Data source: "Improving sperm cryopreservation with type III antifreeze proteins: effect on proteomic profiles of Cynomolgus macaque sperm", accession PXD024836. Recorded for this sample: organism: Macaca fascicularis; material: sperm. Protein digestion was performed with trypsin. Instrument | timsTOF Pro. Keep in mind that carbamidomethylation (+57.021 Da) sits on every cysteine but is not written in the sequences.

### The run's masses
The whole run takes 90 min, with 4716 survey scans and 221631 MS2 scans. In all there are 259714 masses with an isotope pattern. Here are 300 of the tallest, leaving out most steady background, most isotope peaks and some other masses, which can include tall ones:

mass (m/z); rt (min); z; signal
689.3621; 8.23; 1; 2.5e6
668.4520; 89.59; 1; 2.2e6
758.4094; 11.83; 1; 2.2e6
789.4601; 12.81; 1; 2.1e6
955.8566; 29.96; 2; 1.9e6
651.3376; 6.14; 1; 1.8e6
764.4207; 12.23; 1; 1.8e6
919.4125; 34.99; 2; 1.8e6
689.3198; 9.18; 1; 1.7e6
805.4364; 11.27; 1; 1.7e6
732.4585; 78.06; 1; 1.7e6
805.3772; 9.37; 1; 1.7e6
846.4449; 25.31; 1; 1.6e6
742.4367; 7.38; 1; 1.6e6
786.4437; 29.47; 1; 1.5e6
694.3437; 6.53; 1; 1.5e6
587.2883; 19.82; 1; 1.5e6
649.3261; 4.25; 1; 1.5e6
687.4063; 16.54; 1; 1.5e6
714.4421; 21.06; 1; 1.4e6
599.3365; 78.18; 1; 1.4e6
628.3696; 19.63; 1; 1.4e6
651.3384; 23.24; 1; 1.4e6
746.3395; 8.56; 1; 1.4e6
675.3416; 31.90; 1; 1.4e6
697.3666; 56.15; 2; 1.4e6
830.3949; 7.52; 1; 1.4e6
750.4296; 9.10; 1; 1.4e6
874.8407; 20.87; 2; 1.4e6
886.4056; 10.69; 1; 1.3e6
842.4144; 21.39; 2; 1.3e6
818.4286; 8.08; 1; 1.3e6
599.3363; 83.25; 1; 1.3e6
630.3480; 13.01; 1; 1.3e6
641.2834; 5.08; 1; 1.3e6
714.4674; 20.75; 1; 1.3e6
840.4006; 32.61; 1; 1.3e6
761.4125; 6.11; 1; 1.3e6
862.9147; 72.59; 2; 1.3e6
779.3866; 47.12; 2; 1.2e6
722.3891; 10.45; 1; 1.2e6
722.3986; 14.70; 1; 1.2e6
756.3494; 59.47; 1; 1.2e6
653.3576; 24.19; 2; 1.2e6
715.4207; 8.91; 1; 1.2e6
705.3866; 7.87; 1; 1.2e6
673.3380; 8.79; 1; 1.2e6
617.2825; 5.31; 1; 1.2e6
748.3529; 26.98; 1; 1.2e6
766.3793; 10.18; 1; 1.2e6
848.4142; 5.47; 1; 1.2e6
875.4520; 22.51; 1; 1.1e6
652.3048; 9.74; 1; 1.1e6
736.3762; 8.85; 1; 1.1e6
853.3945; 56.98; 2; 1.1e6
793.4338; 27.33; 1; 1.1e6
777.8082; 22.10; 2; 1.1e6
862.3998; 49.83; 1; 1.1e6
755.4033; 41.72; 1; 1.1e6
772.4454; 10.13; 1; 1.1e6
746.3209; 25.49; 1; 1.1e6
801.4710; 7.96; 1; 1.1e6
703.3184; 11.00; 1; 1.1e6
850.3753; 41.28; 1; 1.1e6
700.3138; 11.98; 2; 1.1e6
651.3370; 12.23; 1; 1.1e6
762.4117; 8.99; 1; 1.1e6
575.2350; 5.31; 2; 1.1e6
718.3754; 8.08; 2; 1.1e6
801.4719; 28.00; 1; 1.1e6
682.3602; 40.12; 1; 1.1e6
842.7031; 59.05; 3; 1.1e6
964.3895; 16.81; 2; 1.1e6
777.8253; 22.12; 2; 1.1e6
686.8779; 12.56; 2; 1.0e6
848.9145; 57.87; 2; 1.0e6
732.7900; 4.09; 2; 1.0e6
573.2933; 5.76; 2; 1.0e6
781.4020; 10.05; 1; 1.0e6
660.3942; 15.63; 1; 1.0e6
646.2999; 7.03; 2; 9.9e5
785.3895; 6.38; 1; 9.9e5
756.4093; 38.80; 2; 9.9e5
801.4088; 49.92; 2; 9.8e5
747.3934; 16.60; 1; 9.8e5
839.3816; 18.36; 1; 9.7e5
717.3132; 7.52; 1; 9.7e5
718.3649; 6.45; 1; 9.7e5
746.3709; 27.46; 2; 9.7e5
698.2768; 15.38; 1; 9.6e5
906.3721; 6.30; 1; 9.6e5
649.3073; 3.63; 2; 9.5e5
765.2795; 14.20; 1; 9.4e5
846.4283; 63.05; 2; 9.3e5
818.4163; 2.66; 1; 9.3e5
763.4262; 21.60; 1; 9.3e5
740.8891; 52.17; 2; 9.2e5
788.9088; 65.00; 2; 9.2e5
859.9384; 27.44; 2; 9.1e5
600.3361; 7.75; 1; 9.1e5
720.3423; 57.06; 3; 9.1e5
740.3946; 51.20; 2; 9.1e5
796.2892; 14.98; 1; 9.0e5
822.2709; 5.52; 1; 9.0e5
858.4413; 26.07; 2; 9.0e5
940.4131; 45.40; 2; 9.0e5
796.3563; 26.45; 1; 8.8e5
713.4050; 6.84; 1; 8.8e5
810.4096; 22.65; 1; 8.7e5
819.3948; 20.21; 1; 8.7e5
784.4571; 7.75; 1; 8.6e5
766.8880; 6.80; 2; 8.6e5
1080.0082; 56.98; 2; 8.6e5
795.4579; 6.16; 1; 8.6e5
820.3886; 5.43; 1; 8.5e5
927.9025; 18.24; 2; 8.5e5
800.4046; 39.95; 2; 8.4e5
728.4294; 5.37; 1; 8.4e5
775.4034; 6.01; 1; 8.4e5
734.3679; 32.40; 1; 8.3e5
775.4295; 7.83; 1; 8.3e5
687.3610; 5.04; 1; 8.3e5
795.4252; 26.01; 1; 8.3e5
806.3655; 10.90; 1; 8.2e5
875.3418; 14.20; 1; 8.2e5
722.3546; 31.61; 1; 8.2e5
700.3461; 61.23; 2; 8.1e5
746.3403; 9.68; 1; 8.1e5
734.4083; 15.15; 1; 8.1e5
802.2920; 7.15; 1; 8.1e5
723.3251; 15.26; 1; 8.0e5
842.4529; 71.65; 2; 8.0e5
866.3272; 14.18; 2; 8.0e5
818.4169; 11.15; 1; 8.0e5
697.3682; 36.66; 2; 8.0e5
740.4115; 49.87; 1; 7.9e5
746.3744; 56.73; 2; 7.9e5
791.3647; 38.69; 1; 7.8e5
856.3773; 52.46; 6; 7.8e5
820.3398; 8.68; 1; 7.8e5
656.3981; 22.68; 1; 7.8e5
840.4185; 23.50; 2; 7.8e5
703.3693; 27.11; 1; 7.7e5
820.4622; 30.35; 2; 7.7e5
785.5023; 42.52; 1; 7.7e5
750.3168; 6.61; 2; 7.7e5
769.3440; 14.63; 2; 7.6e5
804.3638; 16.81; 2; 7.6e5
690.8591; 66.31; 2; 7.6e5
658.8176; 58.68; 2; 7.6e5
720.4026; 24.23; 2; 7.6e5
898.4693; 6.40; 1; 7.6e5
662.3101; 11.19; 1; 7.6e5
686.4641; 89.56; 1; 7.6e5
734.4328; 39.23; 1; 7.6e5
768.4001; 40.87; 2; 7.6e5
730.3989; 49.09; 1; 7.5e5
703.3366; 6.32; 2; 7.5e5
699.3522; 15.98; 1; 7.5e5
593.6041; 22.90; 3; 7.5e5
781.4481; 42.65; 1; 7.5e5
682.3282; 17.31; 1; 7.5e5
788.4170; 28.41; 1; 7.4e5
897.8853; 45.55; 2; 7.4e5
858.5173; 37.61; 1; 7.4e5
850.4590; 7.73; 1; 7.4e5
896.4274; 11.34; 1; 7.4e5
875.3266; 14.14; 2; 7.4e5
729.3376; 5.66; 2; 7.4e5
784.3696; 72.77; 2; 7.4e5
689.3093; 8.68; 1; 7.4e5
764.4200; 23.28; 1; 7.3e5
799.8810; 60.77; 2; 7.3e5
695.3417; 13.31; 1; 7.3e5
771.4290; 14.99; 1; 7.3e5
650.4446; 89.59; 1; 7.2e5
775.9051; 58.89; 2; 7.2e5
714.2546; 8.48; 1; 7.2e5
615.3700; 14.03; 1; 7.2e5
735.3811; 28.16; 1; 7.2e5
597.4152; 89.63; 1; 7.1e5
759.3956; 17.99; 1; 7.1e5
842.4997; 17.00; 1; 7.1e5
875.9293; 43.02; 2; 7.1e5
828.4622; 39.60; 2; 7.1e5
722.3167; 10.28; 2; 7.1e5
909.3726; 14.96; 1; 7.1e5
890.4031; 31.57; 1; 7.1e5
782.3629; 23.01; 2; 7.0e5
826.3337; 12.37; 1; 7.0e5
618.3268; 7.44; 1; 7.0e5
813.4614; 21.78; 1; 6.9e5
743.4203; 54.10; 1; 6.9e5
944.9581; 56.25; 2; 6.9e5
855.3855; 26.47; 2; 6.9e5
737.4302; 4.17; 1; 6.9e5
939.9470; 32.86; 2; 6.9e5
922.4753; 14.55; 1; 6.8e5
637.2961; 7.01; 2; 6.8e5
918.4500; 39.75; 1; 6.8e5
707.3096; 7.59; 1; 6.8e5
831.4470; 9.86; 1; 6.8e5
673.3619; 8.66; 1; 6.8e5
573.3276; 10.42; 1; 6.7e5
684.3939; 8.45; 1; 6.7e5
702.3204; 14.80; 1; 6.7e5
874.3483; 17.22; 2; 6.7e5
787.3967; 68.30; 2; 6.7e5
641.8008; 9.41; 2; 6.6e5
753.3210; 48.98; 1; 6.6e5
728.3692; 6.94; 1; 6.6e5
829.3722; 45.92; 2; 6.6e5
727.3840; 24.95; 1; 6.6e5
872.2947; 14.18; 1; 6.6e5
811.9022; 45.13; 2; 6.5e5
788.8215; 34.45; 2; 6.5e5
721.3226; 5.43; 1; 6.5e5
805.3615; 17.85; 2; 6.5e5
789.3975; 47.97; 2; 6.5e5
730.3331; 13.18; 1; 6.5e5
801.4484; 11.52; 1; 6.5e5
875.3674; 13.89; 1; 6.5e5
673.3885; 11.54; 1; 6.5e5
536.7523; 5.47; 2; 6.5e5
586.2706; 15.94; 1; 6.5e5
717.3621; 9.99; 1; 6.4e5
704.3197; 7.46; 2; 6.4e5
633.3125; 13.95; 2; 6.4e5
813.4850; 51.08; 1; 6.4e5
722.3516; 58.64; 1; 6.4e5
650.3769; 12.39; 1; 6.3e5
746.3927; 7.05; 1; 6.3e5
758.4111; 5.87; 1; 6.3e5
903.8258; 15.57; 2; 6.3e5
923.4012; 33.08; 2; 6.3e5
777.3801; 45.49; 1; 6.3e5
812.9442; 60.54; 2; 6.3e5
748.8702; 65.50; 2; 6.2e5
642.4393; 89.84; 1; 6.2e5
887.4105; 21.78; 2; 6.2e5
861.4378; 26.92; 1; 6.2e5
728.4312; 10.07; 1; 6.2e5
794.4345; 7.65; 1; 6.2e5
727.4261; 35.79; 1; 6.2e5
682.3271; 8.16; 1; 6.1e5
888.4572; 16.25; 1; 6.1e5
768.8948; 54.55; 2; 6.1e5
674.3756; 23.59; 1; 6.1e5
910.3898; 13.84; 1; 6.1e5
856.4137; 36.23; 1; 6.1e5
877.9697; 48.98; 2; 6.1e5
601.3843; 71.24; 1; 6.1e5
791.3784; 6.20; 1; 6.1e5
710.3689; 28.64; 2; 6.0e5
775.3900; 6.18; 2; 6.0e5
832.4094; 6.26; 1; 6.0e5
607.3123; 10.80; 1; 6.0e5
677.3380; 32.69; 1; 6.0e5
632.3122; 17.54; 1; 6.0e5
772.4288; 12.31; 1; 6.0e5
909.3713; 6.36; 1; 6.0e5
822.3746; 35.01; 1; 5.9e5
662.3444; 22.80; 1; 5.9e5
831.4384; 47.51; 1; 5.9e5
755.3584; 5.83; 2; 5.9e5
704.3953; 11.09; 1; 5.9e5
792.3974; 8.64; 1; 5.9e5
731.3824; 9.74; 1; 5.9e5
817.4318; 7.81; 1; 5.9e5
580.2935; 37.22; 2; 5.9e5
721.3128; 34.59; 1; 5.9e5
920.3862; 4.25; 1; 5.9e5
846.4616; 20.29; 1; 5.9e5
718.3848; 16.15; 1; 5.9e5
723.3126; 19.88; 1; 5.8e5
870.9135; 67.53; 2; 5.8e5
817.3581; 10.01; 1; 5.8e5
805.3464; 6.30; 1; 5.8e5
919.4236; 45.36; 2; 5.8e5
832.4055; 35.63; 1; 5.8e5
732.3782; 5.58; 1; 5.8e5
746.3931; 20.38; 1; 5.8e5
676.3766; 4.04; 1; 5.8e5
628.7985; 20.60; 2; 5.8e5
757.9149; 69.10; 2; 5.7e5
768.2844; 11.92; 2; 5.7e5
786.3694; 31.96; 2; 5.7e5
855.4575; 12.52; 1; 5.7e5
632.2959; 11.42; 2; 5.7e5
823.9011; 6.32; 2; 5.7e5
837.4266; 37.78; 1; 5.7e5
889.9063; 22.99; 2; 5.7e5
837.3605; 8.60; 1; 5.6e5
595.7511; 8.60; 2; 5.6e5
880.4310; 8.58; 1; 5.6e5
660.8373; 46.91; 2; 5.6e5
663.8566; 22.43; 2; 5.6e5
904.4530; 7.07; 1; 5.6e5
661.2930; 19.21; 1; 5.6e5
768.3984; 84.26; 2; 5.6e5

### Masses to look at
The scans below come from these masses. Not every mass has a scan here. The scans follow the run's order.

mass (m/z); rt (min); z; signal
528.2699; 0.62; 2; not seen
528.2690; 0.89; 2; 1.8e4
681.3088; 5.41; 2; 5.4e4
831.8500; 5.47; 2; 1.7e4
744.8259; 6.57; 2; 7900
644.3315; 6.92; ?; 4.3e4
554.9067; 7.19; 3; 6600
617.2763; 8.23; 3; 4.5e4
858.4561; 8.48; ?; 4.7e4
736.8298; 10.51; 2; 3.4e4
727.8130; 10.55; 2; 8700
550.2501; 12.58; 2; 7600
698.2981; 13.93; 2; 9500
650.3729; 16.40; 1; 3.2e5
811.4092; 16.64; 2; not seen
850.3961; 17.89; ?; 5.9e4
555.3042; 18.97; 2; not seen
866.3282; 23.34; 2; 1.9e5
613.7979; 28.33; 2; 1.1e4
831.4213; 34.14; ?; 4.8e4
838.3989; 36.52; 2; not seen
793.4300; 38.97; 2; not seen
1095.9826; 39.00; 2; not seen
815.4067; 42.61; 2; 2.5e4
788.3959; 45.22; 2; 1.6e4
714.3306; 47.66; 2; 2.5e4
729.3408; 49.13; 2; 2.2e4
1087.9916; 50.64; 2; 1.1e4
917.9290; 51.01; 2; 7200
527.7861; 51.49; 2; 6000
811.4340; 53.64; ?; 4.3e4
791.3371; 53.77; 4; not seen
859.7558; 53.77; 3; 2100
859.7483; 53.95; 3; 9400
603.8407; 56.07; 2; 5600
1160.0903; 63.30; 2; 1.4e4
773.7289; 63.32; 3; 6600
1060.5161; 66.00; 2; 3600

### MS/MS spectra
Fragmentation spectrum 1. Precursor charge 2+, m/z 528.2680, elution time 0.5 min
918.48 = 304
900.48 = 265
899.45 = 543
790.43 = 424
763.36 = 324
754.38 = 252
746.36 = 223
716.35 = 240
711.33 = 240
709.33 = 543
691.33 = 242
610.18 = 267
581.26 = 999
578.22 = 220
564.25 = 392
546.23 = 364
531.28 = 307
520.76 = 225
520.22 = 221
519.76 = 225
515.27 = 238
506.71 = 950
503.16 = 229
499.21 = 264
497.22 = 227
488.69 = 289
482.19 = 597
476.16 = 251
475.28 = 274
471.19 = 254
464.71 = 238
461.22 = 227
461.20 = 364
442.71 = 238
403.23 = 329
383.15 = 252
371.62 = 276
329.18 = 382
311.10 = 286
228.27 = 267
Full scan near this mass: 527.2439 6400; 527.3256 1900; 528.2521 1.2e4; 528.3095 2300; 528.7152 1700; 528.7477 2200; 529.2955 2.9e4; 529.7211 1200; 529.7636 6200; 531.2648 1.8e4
Top hit: HQTDVQVTK
How sure: fairly confident, 95%
Other contenders: none close
Assignments: 329.18 = int. QVT, 475.28 = y4, 482.19 = b4, 519.76 = parent-NH3++, 581.26 = b5, 691.33 = b6-H2O, 709.33 = b6, 790.43 = y7, 900.48 = y8-H2O, 918.48 = y8

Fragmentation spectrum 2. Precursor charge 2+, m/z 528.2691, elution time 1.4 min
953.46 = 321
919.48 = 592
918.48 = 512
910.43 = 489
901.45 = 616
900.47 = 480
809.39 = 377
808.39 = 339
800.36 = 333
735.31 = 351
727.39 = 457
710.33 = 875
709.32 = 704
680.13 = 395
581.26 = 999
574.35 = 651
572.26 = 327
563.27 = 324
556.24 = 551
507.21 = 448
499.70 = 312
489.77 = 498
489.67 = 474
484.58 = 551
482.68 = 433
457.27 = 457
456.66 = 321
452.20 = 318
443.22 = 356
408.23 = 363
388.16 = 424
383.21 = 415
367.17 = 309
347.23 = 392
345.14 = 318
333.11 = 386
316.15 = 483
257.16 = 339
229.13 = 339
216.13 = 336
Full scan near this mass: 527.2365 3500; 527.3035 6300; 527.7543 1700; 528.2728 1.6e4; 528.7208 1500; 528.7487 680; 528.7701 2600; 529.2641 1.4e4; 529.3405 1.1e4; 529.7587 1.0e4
The same precursor as scan 1. Shared peaks include scan 1's b5, b6 and y8.
Top hit: HQTDVQVTK
How sure: confident, 98%
Other contenders: none close
Assignments: 316.15 = int. TDV, 345.14 = int. QTD, 347.23 = y3, 367.17 = b3, 457.27 = y4-H2O, 574.35 = y5, 581.26 = b5, 709.32 = b6, 808.39 = b7, 900.47 = y8-H2O, 901.45 = y8-NH3, 918.48 = y8, 919.48 = y8 13C

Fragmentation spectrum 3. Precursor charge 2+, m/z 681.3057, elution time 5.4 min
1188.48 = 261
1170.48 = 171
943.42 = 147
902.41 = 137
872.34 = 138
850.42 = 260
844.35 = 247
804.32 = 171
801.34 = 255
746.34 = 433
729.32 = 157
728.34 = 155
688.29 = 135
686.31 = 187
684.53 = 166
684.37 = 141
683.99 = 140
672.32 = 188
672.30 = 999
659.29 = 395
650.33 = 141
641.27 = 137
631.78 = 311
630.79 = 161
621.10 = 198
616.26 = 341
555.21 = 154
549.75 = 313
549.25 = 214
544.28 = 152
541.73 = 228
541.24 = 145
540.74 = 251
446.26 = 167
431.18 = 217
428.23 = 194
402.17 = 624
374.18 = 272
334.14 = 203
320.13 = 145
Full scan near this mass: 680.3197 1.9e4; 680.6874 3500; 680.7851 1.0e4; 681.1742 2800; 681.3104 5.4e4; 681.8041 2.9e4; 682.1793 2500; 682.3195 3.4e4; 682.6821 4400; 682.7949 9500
Top hit: TYHVDANDRDR
How sure: leaning, 75%
Other contenders: none close
Assignments: 374.18 = a3, 402.17 = b3, 428.23 = y3-H2O, 431.18 = y7++, 540.74 = y9-NH3++, 549.25 = y9++, 616.26 = b5, 630.79 = y10++, 672.30 = parent-H2O++, 728.34 = y6-H2O, 729.32 = y6-NH3, 746.34 = y6, 801.34 = b7, 844.35 = y7-NH3, 943.42 = y8-NH3, 1170.48 = b10-NH3

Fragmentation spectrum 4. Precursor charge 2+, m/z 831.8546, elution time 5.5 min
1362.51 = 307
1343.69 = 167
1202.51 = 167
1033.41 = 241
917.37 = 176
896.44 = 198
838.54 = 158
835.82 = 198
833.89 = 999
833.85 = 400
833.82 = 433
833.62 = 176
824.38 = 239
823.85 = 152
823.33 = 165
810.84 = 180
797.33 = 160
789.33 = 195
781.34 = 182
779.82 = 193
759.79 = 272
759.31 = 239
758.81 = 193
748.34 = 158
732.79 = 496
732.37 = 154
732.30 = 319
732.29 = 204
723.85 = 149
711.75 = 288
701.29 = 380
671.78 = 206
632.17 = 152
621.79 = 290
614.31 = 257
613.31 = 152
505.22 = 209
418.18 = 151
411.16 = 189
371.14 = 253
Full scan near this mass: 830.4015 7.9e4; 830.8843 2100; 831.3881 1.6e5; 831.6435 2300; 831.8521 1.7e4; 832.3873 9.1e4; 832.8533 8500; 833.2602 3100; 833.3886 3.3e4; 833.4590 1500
Top hit: AKTCVADESHAGCEK
How sure: leaning, 75%
Other contenders: none close
Assignments: 418.18 = y3-H2O, 613.31 = b6-H2O, 732.30 = y13++, 758.81 = b14++, 759.31 = b14++ 13C, 917.37 = y8, 1202.51 = y11

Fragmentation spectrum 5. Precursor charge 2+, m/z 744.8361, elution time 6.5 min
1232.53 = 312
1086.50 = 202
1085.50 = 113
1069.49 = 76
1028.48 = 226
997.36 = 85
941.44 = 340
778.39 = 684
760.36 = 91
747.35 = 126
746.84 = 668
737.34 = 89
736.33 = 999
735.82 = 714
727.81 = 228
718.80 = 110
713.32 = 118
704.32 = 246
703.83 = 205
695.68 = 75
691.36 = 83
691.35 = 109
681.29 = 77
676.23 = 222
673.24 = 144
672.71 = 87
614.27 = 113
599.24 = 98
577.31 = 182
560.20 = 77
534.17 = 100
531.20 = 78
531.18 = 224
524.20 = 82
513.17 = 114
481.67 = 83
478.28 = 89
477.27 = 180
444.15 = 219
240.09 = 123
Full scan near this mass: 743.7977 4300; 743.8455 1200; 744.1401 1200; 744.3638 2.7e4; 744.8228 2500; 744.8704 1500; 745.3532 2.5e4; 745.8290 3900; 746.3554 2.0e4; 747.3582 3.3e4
Top hit: QQM(+15.99)GSYSNTSIEK
How sure: fairly confident, 90%
Other contenders: none close
Assignments: 240.09 = b2-NH3, 444.15 = b4-NH3, 531.18 = b5-NH3, 577.31 = y5, 691.36 = y6, 735.82 = parent-H2O++, 736.33 = parent-NH3++, 760.36 = y7-H2O, 778.39 = y7, 941.44 = y8, 1028.48 = y9, 1085.50 = y10, 1232.53 = y11

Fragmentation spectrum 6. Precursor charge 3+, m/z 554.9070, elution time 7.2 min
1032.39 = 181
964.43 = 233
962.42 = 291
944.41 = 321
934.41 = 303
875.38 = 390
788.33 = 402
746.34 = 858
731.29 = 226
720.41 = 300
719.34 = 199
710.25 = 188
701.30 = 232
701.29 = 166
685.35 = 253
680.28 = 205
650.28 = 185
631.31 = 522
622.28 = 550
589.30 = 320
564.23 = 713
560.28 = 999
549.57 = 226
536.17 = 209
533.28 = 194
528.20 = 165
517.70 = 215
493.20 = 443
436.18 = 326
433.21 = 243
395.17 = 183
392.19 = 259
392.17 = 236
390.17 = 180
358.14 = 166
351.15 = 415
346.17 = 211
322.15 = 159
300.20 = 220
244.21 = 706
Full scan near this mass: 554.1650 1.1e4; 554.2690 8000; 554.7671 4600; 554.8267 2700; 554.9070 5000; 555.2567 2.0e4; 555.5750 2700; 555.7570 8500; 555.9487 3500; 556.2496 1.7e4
Top hit: AKTCVADESHAGCEK
How sure: confident, 99%
Other contenders: none close
Assignments: 351.15 = y6++, 436.18 = y3, 493.20 = y4, 560.28 = b5, 564.23 = y5, 631.31 = b6, 701.30 = y6, 746.34 = b7, 788.33 = y7, 875.38 = b8, 934.41 = a9, 944.41 = b9-H2O, 962.42 = b9, 1032.39 = y9

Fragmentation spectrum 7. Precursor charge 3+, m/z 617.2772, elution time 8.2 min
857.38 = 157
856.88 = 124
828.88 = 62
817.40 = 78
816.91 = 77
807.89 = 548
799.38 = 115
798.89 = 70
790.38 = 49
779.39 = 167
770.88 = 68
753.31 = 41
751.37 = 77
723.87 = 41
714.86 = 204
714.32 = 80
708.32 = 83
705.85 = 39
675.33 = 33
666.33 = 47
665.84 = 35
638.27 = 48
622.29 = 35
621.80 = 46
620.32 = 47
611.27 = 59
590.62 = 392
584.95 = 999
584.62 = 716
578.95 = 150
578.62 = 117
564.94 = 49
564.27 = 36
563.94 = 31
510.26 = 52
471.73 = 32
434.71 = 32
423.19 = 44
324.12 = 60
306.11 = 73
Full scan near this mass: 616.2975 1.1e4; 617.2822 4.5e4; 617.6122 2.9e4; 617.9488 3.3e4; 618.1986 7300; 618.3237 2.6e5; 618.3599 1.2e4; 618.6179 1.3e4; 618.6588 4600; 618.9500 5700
Top hit: HGEVGSALHRES(+79.97)FTSR
How sure: leaning, 80%
Other contenders: none close
Assignments: 306.11 = b3-H2O, 324.12 = b3, 423.19 = b4, 510.26 = y4, 584.62 = parent-H3PO4+++, 584.95 = parent-H3PO4+++ 13C, 611.27 = parent-H2O+++, 621.80 = b12-H3PO4++, 638.27 = b7, 708.32 = y6-H3PO4, 714.32 = y12++, 714.86 = y13-H3PO4++, 751.37 = b8, 779.39 = y14-H3PO4++, 807.89 = y15-H3PO4++, 856.88 = y15++, 857.38 = y15++ 13C

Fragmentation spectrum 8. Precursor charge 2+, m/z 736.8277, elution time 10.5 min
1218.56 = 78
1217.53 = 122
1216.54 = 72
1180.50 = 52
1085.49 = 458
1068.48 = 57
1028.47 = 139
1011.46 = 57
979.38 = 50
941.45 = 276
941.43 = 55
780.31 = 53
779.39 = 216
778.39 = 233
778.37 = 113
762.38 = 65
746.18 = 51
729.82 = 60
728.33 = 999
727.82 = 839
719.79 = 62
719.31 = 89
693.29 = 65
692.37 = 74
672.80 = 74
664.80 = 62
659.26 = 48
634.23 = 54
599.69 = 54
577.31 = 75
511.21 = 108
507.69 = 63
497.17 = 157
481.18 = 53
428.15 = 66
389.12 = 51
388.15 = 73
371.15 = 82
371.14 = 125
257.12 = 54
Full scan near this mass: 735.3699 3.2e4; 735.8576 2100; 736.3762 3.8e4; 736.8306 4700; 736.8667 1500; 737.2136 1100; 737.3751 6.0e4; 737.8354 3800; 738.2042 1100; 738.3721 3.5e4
Against scan 5, the neutral mass is about 16.02 Da lighter. The peaks in common include scan 5's y5, y7, y8, y9 and y10. Moved by the same mass: scan 5's y11 to 1216.54.
Top hit: QQMGSYSNTSIEK
How sure: confident, 99%
Other contenders: none close
Assignments: 257.12 = b2, 371.14 = b3-NH3, 388.15 = b3, 428.15 = b4-NH3, 577.31 = y5, 672.80 = y12++, 727.82 = parent-H2O++, 728.33 = parent-NH3++, 778.39 = y7, 941.45 = y8, 979.38 = b9-H2O, 1011.46 = y9-NH3, 1028.47 = y9, 1068.48 = y10-NH3, 1085.49 = y10, 1180.50 = b11-NH3, 1216.54 = y11

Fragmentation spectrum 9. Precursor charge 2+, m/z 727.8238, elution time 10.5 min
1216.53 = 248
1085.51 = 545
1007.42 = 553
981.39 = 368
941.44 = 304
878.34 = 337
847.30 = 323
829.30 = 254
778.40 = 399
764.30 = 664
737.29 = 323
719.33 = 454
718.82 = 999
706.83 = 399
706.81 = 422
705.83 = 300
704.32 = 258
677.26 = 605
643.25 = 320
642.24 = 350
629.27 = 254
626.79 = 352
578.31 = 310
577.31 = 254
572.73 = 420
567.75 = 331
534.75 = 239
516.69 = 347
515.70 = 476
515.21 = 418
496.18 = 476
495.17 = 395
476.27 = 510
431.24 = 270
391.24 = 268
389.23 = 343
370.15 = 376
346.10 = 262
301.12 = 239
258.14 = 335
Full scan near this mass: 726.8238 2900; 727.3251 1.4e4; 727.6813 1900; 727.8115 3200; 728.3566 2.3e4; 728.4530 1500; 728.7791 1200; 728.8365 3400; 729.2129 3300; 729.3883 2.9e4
Top hit: none found

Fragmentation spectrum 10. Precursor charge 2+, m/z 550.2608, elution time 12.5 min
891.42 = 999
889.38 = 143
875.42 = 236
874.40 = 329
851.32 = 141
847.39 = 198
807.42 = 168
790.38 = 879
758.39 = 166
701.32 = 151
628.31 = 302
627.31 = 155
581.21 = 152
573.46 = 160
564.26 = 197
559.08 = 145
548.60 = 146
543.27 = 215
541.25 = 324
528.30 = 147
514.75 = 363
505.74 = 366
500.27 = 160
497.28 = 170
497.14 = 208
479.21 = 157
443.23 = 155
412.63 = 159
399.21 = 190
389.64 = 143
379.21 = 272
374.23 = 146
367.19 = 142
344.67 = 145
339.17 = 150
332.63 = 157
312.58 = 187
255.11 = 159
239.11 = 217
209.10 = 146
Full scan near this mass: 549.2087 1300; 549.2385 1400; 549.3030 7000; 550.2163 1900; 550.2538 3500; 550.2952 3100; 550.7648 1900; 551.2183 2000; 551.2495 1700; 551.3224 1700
Top hit: AHTYLDSHR
How sure: confident, 99%
Other contenders: none close
Assignments: 209.10 = b2, 399.21 = y3, 505.74 = y8-H2O++, 514.75 = y8++, 541.25 = parent-H2O++, 627.31 = y5, 701.32 = b6, 790.38 = y6, 874.40 = y7-NH3, 891.42 = y7

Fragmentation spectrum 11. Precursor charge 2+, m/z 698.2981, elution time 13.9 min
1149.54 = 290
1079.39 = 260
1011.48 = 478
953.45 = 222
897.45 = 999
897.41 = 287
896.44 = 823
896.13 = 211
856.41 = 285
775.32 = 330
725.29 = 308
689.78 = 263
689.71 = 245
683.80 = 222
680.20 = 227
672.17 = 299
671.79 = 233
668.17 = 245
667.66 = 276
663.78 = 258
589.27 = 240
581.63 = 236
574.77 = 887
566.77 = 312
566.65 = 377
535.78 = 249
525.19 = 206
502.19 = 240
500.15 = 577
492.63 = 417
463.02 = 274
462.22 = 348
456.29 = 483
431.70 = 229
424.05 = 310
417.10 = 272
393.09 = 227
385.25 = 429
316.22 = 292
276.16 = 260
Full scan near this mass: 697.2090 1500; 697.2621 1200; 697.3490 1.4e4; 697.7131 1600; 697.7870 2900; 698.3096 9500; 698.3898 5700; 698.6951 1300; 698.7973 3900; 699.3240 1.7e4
Top hit: SCHDPNNDAPLR
How sure: fairly confident, 90%
Other contenders: none close
Assignments: 385.25 = y3, 456.29 = y4, 500.15 = b4, 574.77 = y10++, 689.78 = parent-NH3++, 896.44 = y8, 1011.48 = y9

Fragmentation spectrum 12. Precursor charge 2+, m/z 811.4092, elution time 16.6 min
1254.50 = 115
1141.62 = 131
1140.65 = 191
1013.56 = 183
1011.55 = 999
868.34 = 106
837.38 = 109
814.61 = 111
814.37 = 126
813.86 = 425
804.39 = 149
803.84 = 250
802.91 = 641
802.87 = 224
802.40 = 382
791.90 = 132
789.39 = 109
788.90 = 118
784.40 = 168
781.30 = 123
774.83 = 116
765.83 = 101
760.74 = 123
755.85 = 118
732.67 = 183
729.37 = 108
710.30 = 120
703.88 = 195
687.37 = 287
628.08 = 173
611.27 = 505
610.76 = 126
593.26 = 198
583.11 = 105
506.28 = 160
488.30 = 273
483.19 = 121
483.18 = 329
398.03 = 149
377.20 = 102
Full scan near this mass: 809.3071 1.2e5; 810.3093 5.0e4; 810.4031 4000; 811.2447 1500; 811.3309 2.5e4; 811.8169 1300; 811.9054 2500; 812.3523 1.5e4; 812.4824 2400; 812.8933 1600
Top hit: ESHEKPQVAEALQR
How sure: doubtful, 35%
Other contenders: none close
Assignments: 483.18 = b4, 506.28 = y9++, 593.26 = b5-H2O, 611.27 = b5, 687.37 = y6, 802.40 = parent-H2O++, 802.91 = parent-H2O++ 13C, 1011.55 = y9

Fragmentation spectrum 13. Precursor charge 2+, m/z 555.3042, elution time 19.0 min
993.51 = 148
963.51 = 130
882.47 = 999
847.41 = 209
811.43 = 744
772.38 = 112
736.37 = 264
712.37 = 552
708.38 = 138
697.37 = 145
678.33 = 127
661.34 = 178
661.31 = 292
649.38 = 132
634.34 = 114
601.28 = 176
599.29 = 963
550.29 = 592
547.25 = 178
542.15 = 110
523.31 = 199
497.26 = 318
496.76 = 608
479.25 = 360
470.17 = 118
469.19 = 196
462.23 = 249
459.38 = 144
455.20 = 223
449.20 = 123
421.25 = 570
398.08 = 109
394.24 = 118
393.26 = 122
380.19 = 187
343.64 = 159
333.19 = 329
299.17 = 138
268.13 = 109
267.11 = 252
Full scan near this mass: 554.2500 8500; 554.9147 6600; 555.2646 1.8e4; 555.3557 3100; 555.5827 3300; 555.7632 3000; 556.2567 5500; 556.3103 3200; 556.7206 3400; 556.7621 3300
Top hit: VQAVIHEWK
How sure: confident, 99%
Other contenders: none close
Assignments: 267.11 = int. HE, 299.17 = b3, 333.19 = y2, 380.19 = int. IHE, 462.23 = y3, 479.25 = int. VIHE, 496.76 = y8-H2O++, 497.26 = y8-NH3++, 599.29 = y4, 712.37 = y5, 811.43 = y6, 882.47 = y7, 963.51 = b8, 993.51 = y8-NH3

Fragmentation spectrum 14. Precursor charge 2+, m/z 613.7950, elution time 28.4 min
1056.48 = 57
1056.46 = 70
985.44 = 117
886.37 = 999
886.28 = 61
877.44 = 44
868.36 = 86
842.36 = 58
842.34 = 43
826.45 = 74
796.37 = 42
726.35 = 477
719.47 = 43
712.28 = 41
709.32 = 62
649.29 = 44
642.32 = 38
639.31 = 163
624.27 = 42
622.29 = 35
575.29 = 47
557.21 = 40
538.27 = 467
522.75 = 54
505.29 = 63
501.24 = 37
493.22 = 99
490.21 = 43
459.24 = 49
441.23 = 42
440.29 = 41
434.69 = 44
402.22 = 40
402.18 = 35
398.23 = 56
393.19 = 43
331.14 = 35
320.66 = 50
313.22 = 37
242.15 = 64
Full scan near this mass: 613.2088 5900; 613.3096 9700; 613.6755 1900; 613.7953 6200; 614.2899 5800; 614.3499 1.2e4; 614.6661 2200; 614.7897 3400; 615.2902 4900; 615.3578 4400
Top hit: GLAVCSTPHER
How sure: confident, 99%
Other contenders: none close
Assignments: 242.15 = b3, 331.14 = int. AVC, 434.69 = y7-H2O++, 493.22 = y8++, 501.24 = b5, 538.27 = y4, 622.29 = y5-NH3, 639.31 = y5, 709.32 = y6-NH3, 726.35 = y6, 868.36 = y7-H2O, 886.37 = y7, 985.44 = y8, 1056.48 = y9

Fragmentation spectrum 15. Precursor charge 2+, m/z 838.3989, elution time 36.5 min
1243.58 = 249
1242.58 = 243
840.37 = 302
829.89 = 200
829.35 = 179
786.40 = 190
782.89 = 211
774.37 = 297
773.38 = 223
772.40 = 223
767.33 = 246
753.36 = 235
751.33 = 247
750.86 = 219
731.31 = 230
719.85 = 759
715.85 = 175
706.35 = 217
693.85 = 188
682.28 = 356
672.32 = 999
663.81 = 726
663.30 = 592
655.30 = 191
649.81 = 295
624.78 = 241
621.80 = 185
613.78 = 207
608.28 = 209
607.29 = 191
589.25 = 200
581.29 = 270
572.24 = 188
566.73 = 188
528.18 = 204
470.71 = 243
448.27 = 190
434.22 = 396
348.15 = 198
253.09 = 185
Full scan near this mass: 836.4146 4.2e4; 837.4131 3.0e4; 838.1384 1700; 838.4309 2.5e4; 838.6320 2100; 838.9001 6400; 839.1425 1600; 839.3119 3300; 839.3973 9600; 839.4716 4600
Top hit: LQPHEFQGGTFTISN
How sure: doubtful, 25%
Other contenders: none close
Assignments: 434.22 = y4, 581.29 = y5, 621.80 = b11++, 663.30 = b12-H2O++, 663.81 = b12-NH3++, 672.32 = b12++, 719.85 = b13-H2O++, 829.89 = parent-NH3++, 1242.58 = b11, 1243.58 = b11 13C

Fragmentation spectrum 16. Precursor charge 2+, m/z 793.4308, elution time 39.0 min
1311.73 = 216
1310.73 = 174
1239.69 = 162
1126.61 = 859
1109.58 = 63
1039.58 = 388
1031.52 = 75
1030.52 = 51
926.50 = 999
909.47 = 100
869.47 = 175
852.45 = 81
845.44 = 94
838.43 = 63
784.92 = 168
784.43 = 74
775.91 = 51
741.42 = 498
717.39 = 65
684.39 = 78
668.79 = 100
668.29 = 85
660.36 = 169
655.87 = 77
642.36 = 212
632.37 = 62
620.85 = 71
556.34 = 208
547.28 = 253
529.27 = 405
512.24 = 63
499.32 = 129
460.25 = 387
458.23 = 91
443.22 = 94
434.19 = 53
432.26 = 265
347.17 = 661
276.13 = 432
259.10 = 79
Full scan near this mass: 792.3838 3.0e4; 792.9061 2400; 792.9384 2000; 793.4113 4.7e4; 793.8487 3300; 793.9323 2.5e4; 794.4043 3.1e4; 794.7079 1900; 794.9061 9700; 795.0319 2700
Top hit: FQAISLGQGQGPIAAK
How sure: confident, 99%
Other contenders: none close
Assignments: 259.10 = b2-NH3, 276.13 = b2, 347.17 = b3, 432.26 = a4, 443.22 = b4-NH3, 460.25 = b4, 499.32 = y5, 529.27 = b5-H2O, 547.28 = b5, 556.34 = y6, 632.37 = a6, 642.36 = b6-H2O, 655.87 = y14++, 660.36 = b6, 684.39 = y7, 717.39 = b7, 741.42 = y8, 784.43 = parent-H2O++, 784.92 = parent-NH3++, 845.44 = b8, 852.45 = y9-NH3, 869.47 = y9, 909.47 = y10-NH3, 926.50 = y10, 1030.52 = b10, 1039.58 = y11, 1109.58 = y12-NH3, 1126.61 = y12, 1239.69 = y13, 1310.73 = y14, 1311.73 = y14 13C

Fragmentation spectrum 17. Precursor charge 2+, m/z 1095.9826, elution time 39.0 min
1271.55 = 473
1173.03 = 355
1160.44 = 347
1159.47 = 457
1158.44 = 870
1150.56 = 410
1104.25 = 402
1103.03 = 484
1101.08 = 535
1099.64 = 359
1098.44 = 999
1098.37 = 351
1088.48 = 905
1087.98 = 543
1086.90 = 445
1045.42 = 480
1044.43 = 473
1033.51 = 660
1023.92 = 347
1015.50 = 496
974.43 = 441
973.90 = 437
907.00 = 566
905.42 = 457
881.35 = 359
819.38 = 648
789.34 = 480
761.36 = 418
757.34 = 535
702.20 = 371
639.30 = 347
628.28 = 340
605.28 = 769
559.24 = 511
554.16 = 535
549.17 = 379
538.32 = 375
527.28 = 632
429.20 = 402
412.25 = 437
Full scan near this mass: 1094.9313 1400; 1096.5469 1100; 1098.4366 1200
Top hit: LLNADEYTLNYM(+15.99)EQNTDK
How sure: fairly confident, 90%
Other contenders: none close
Assignments: 412.25 = b4, 527.28 = b5, 605.28 = y5, 639.30 = b6-NH3, 819.38 = b7, 881.35 = y7, 973.90 = y16-H2O++, 1015.50 = b9-H2O, 1033.51 = b9, 1044.43 = y8, 1158.44 = y9, 1271.55 = y10

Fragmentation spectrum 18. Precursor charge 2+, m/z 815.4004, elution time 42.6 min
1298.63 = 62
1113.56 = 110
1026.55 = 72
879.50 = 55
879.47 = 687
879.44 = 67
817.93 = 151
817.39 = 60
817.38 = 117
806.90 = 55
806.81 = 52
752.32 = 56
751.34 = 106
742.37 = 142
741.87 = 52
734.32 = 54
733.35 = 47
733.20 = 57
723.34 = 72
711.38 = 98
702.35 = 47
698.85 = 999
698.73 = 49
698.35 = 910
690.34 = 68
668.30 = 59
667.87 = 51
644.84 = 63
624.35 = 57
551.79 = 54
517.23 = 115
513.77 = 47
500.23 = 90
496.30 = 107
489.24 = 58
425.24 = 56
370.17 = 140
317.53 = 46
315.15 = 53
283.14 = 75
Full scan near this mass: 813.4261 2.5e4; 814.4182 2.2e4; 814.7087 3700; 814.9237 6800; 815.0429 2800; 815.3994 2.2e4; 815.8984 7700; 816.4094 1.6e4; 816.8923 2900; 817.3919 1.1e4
Top hit: FSPGQSFPASQAHLR
How sure: confident, 99%
Other contenders: none close
Assignments: 283.14 = int. PGQ, 370.17 = int. SPGQ, 489.24 = a5, 496.30 = y4, 513.77 = y9++, 517.23 = b5, 624.35 = y5, 698.35 = y13++, 698.85 = y13++ 13C, 711.38 = y6, 723.34 = a7, 733.35 = y14-NH3++, 741.87 = y14++, 751.34 = b7, 806.90 = parent-NH3++, 879.47 = y8, 1026.55 = y9, 1113.56 = y10, 1298.63 = y12

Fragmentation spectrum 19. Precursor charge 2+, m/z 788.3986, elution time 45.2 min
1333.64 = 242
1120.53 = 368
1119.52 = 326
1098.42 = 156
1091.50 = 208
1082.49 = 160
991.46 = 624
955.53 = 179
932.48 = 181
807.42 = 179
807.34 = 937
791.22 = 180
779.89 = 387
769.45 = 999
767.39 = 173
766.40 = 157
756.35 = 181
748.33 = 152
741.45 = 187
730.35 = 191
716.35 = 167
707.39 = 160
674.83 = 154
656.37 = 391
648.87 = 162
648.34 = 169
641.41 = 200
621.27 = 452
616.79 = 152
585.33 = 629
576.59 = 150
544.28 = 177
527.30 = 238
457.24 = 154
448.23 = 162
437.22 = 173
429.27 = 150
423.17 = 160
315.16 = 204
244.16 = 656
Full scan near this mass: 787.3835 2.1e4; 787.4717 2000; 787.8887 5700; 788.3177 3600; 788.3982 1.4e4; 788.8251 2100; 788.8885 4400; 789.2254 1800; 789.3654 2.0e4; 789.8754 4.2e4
Top hit: KNTLQAIWMMDPK
How sure: confident, 99%
Other contenders: none close
Assignments: 244.16 = y2, 585.33 = b5, 621.27 = y5, 656.37 = b6, 741.45 = a7, 769.45 = b7, 779.89 = parent-NH3++, 807.34 = y6, 955.53 = b8, 991.46 = y8, 1119.52 = y9, 1120.53 = y9 13C, 1333.64 = y11

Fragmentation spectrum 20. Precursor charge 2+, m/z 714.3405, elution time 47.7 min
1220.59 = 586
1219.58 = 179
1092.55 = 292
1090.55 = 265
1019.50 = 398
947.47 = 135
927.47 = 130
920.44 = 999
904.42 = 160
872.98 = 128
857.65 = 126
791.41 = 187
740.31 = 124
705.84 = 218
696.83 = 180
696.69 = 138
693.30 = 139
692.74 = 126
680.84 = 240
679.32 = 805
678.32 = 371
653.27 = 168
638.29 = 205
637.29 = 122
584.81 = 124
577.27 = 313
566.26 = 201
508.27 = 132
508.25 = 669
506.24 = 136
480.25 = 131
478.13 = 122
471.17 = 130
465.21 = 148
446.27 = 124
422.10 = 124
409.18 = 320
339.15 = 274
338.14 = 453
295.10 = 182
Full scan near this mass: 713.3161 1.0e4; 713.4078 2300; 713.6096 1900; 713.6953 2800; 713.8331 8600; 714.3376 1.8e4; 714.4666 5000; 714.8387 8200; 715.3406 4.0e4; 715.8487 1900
Top hit: AHEAVELTAAEMR
How sure: confident, 99%
Other contenders: none close
Assignments: 338.14 = b3, 409.18 = b4, 480.25 = a5, 506.24 = y4, 508.25 = b5, 577.27 = y5, 637.29 = b6, 678.32 = y6, 705.84 = parent-NH3++, 791.41 = y7, 920.44 = y8, 1019.50 = y9, 1090.55 = y10, 1219.58 = y11

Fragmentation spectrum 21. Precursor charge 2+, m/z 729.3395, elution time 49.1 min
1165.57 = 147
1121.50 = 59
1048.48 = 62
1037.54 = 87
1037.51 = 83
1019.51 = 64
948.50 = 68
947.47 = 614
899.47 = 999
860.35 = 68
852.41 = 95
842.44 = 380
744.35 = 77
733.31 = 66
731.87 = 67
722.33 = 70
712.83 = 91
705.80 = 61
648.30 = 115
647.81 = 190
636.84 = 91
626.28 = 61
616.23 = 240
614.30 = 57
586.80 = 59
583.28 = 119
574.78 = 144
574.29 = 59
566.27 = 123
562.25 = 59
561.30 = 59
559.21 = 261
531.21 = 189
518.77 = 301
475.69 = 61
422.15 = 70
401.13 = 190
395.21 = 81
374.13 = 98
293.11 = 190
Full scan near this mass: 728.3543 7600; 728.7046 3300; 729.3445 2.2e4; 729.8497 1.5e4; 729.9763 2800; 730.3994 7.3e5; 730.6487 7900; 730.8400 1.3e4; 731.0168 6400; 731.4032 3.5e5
Top hit: YEEHGPFFLYR
How sure: confident, 99%
Other contenders: none close
Assignments: 293.11 = b2, 518.77 = y8++, 531.21 = a4, 559.21 = b4, 574.29 = y9-H2O++, 574.78 = y9-NH3++, 583.28 = y9++, 616.23 = b5, 647.81 = y10++, 842.44 = y6, 860.35 = b7, 899.47 = y7, 1165.57 = y9

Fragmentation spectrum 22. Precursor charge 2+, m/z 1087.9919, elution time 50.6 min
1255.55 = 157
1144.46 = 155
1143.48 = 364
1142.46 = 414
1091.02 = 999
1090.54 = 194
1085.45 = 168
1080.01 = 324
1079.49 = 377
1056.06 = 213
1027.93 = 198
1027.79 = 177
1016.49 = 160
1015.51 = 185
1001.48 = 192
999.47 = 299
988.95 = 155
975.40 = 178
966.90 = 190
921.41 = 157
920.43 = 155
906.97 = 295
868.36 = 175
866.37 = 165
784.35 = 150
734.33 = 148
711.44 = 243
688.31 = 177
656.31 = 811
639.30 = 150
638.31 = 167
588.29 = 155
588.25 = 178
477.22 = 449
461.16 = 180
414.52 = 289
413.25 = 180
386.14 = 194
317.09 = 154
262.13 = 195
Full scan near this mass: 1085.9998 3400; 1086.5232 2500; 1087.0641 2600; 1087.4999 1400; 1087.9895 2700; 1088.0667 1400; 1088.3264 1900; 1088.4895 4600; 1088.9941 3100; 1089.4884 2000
Top hit: LLNADEYTLNYMEQNTDK
How sure: fairly confident, 90%
Other contenders: none close
Assignments: 262.13 = y2, 477.22 = y4, 588.25 = y5-NH3, 638.31 = b6-H2O, 639.30 = b6-NH3, 656.31 = b6, 734.33 = y6, 920.43 = b8, 1015.51 = b9-H2O, 1016.49 = b9-NH3, 1079.49 = parent-NH3++, 1142.46 = y9, 1255.55 = y10

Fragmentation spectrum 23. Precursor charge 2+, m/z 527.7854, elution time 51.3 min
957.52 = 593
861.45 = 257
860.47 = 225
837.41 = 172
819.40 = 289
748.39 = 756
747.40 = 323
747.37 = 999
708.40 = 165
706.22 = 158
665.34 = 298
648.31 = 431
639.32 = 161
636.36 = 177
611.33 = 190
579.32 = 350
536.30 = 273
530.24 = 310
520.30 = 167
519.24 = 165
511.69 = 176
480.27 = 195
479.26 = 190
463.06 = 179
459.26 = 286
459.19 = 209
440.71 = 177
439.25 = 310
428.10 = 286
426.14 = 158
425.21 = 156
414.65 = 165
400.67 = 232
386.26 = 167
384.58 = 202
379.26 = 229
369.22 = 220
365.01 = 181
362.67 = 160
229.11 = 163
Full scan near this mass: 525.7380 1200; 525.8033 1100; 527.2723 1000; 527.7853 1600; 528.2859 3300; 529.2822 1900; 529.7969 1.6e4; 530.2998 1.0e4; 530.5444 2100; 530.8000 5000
Top hit: PPLVEEATAK
How sure: confident, 99%
Other contenders: none close
Assignments: 439.25 = int. PLVE, 479.26 = y9++, 536.30 = b5, 648.31 = y6, 665.34 = b6, 747.40 = y7, 819.40 = b8-H2O, 837.41 = b8, 860.47 = y8, 957.52 = y9

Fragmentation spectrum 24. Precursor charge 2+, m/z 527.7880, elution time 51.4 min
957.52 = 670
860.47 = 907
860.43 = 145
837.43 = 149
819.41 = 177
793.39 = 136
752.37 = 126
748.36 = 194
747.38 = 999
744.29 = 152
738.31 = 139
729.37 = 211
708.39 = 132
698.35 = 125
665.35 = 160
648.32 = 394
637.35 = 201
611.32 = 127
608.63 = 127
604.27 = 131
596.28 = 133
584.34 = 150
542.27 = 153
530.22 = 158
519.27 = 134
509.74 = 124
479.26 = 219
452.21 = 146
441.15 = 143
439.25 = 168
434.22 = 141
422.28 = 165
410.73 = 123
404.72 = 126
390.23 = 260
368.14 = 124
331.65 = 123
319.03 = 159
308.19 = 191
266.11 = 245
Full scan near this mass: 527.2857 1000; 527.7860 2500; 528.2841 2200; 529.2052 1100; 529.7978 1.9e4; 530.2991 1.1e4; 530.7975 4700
Same precursor as scan 23 and at about the same time. The peaks in common include that scan's b6, b8, y6, y7, y8, y9 and y9++.
Top hit: PPLVEEATAK
How sure: confident, 99%
Other contenders: none close
Assignments: 308.19 = b3, 390.23 = y4, 479.26 = y9++, 519.27 = y5, 637.35 = a6, 648.32 = y6, 665.35 = b6, 729.37 = y7-H2O, 747.38 = y7, 819.41 = b8-H2O, 837.43 = b8, 860.47 = y8, 957.52 = y9

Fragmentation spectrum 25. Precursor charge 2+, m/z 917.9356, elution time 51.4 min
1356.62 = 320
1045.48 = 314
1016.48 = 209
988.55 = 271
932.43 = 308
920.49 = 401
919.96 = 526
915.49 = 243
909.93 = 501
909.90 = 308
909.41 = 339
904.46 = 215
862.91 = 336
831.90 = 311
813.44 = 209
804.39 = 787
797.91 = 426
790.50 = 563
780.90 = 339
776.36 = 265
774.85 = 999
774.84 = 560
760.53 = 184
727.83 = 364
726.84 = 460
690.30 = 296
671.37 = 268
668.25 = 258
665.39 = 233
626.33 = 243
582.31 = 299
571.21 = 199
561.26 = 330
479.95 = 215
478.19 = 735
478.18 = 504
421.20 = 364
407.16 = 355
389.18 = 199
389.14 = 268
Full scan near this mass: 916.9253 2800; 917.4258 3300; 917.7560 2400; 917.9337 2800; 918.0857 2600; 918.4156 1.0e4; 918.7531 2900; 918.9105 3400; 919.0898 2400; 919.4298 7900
Top hit: TMSSAQALLELEEQER
How sure: tentative, 50%
Other contenders: none close
Assignments: 389.14 = b4-H2O, 407.16 = b4, 478.19 = b5, 561.26 = y4, 690.30 = y5, 909.41 = parent-NH3++, 932.43 = y7

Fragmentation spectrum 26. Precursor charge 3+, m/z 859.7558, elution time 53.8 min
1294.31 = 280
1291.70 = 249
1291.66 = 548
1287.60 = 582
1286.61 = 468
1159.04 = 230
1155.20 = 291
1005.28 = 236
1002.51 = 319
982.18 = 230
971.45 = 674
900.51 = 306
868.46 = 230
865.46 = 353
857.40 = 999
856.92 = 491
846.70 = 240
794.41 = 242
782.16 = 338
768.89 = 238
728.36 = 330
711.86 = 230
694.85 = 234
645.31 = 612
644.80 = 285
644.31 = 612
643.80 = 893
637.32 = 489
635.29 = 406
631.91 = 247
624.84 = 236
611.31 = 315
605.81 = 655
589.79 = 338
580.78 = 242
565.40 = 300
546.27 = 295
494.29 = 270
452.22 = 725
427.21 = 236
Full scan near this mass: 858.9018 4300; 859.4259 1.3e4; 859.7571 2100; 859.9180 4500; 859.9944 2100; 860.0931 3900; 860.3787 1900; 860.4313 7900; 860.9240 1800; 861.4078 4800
Top hit: LSHSIQQAPESLPFANEYLNYR
How sure: fairly confident, 90%
Other contenders: none close
Assignments: 452.22 = y3, 546.27 = b10++, 580.78 = b11-H2O++, 589.79 = b11++, 635.29 = y10-NH3++, 637.32 = b12-H2O++, 643.80 = y10++, 694.85 = b13++, 728.36 = y5, 794.41 = b7, 856.92 = y14++, 857.40 = y6, 865.46 = b8, 971.45 = y7, 1286.61 = y10, 1291.66 = b12

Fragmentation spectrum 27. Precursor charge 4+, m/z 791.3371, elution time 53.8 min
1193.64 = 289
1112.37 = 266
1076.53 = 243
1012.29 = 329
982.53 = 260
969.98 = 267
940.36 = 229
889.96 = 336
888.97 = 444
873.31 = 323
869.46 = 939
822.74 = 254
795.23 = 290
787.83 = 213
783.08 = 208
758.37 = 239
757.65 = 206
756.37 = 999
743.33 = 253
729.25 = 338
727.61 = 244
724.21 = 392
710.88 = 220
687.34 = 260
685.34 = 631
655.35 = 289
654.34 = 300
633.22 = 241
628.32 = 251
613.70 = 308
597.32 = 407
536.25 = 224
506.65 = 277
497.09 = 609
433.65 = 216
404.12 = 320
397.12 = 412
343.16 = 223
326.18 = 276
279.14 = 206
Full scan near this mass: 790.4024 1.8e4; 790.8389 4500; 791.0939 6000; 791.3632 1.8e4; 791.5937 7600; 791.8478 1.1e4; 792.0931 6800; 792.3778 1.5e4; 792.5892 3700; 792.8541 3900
Top hit: unassigned

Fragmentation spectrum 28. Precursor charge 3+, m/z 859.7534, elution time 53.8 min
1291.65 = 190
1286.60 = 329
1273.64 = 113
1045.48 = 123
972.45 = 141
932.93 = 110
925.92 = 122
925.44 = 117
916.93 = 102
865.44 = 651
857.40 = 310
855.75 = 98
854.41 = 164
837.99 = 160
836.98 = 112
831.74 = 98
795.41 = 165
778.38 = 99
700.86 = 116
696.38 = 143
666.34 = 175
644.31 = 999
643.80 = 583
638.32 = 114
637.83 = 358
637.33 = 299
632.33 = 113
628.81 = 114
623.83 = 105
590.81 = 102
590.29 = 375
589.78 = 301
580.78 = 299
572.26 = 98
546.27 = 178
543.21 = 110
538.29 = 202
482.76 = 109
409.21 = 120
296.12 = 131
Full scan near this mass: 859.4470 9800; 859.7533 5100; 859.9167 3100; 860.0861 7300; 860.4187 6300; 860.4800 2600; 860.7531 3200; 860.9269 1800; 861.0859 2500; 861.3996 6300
The same precursor as scan 26 and at about the same time. Shared peaks include scan 26's b8, b10++, b11++, b12, y6, y10 and y10++.
Top hit: LSHSIQQAPESLPFANEYLNYR
How sure: tentative, 60%
Other contenders: none close
Assignments: 538.29 = b5, 546.27 = b10++, 580.78 = b11-H2O++, 589.78 = b11++, 637.33 = b12-H2O++, 637.83 = b12-H2O++ 13C, 643.80 = y10++, 666.34 = b6, 857.40 = y6, 865.44 = b8, 916.93 = b17-NH3++, 925.44 = b17++, 1273.64 = b12-H2O, 1286.60 = y10, 1291.65 = b12

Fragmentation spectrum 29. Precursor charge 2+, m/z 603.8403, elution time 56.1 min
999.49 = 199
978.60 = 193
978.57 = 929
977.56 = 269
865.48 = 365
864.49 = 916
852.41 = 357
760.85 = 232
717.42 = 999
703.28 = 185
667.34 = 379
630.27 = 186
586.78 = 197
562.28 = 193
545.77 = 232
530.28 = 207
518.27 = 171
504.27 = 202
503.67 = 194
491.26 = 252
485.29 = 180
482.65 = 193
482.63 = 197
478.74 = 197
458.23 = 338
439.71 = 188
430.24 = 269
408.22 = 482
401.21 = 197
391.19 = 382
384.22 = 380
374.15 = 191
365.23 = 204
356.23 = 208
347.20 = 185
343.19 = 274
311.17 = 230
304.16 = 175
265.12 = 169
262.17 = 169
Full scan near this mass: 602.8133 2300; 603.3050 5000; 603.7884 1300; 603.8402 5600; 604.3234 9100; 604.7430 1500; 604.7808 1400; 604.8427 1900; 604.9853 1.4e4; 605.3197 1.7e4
Top hit: TQIFLPVNFK
How sure: tentative, 55%
Other contenders: none close
Assignments: 343.19 = b3, 391.19 = y3-NH3, 408.22 = y3, 458.23 = int. PVNF, 717.42 = y6, 864.49 = y7, 977.56 = y8

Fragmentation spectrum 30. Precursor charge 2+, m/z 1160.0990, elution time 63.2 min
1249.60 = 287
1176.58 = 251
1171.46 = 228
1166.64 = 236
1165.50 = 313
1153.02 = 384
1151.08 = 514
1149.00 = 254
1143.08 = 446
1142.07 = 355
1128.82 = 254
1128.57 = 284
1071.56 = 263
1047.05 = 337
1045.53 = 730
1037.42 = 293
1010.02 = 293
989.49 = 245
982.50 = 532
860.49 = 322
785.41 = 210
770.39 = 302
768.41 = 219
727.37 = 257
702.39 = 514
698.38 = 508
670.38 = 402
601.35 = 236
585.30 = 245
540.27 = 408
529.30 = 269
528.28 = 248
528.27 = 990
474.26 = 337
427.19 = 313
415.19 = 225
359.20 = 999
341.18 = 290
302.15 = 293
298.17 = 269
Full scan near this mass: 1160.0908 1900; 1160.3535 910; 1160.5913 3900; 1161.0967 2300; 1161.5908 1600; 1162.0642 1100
Top hit: TQAGGLGISGFTTGLGEATAGLPSR
How sure: fairly confident, 90%
Other contenders: none close
Assignments: 298.17 = int. LPS, 341.18 = y3-H2O, 359.20 = y3, 415.19 = b5, 528.28 = b6, 529.30 = y5, 585.30 = b7, 670.38 = a8, 698.38 = b8, 785.41 = b9, 989.49 = b11, 1010.02 = y22++, 1045.53 = y23++, 1071.56 = y11, 1128.57 = y12, 1151.08 = parent-H2O++

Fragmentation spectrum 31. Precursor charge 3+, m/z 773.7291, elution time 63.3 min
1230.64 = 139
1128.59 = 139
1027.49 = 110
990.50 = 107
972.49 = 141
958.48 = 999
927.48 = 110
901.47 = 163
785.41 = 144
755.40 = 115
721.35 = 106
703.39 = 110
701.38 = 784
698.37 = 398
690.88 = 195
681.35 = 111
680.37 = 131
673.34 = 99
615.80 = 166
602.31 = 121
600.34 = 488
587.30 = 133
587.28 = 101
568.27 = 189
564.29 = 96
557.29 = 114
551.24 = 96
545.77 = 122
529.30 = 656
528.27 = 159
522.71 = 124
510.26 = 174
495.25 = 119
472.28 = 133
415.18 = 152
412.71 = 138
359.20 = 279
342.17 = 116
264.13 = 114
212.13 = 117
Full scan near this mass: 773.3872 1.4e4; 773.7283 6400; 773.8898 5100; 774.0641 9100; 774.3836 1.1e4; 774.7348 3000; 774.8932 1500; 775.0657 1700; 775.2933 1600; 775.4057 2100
The same neutral mass as scan 30, in a different charge state and at about the same time. Recurring here: that scan's b5, b6, b8, b9, y3, y5 and y12.
Top hit: TQAGGLGISGFTTGLGEATAGLPSR
How sure: fairly confident, 90%
Other contenders: none close
Assignments: 342.17 = y3-NH3, 359.20 = y3, 415.18 = b5, 472.28 = y4, 510.26 = b6-H2O, 528.27 = b6, 529.30 = y5, 568.27 = b7-NH3, 600.34 = y6, 680.37 = b8-H2O, 681.35 = b8-NH3, 698.37 = b8, 701.38 = y7, 755.40 = y8-NH3, 785.41 = b9, 901.47 = y9, 958.48 = y10, 972.49 = y21-H2O++, 1128.59 = y12

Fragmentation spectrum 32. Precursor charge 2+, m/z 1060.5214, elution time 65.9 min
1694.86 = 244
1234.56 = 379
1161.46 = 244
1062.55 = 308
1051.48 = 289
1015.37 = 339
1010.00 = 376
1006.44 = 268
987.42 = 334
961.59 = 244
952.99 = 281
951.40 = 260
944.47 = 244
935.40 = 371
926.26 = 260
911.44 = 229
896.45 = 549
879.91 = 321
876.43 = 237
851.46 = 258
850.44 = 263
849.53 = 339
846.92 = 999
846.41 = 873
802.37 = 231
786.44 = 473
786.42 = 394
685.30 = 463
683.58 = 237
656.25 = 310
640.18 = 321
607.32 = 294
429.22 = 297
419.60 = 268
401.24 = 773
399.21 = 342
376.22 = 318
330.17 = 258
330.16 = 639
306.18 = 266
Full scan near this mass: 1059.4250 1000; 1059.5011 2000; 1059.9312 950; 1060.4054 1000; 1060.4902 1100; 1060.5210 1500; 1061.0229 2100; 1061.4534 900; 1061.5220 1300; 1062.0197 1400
Top hit: SEIVPLFTNLASDEQDSVR
How sure: fairly confident, 90%
Other contenders: none close
Assignments: 330.16 = b3, 846.41 = y15++, 935.40 = y8, 1006.44 = y9

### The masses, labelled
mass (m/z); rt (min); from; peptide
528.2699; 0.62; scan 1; HQTDVQVTK
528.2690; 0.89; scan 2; HQTDVQVTK
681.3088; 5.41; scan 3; TYHVDANDRDR (uncertain)
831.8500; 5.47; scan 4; AKTCVADESHAGCEK (uncertain)
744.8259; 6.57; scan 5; QQM(+15.99)GSYSNTSIEK
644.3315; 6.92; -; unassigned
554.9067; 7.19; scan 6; AKTCVADESHAGCEK
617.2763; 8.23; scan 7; HGEVGSALHRES(+79.97)FTSR (uncertain)
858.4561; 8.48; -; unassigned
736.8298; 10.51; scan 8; QQMGSYSNTSIEK
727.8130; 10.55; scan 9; unassigned
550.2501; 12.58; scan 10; AHTYLDSHR
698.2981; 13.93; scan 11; SCHDPNNDAPLR
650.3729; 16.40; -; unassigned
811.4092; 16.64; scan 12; ESHEKPQVAEALQR (only a guess)
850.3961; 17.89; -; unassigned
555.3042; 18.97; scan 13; VQAVIHEWK
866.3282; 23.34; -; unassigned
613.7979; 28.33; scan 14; GLAVCSTPHER
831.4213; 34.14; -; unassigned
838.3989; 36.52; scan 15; LQPHEFQGGTFTISN (only a guess)
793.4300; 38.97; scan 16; FQAISLGQGQGPIAAK
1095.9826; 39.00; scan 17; LLNADEYTLNYM(+15.99)EQNTDK
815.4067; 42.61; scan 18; FSPGQSFPASQAHLR
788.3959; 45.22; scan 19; KNTLQAIWMMDPK
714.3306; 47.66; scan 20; AHEAVELTAAEMR
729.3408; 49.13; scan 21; YEEHGPFFLYR
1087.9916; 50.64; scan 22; LLNADEYTLNYMEQNTDK
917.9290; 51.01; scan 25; TMSSAQALLELEEQER (uncertain)
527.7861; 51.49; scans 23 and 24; PPLVEEATAK
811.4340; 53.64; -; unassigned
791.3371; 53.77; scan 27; unassigned
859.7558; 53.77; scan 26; LSHSIQQAPESLPFANEYLNYR
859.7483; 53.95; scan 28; LSHSIQQAPESLPFANEYLNYR (uncertain)
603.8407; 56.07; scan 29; TQIFLPVNFK (uncertain)
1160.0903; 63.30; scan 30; TQAGGLGISGFTTGLGEATAGLPSR
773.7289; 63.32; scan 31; TQAGGLGISGFTTGLGEATAGLPSR
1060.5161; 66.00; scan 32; SEIVPLFTNLASDEQDSVR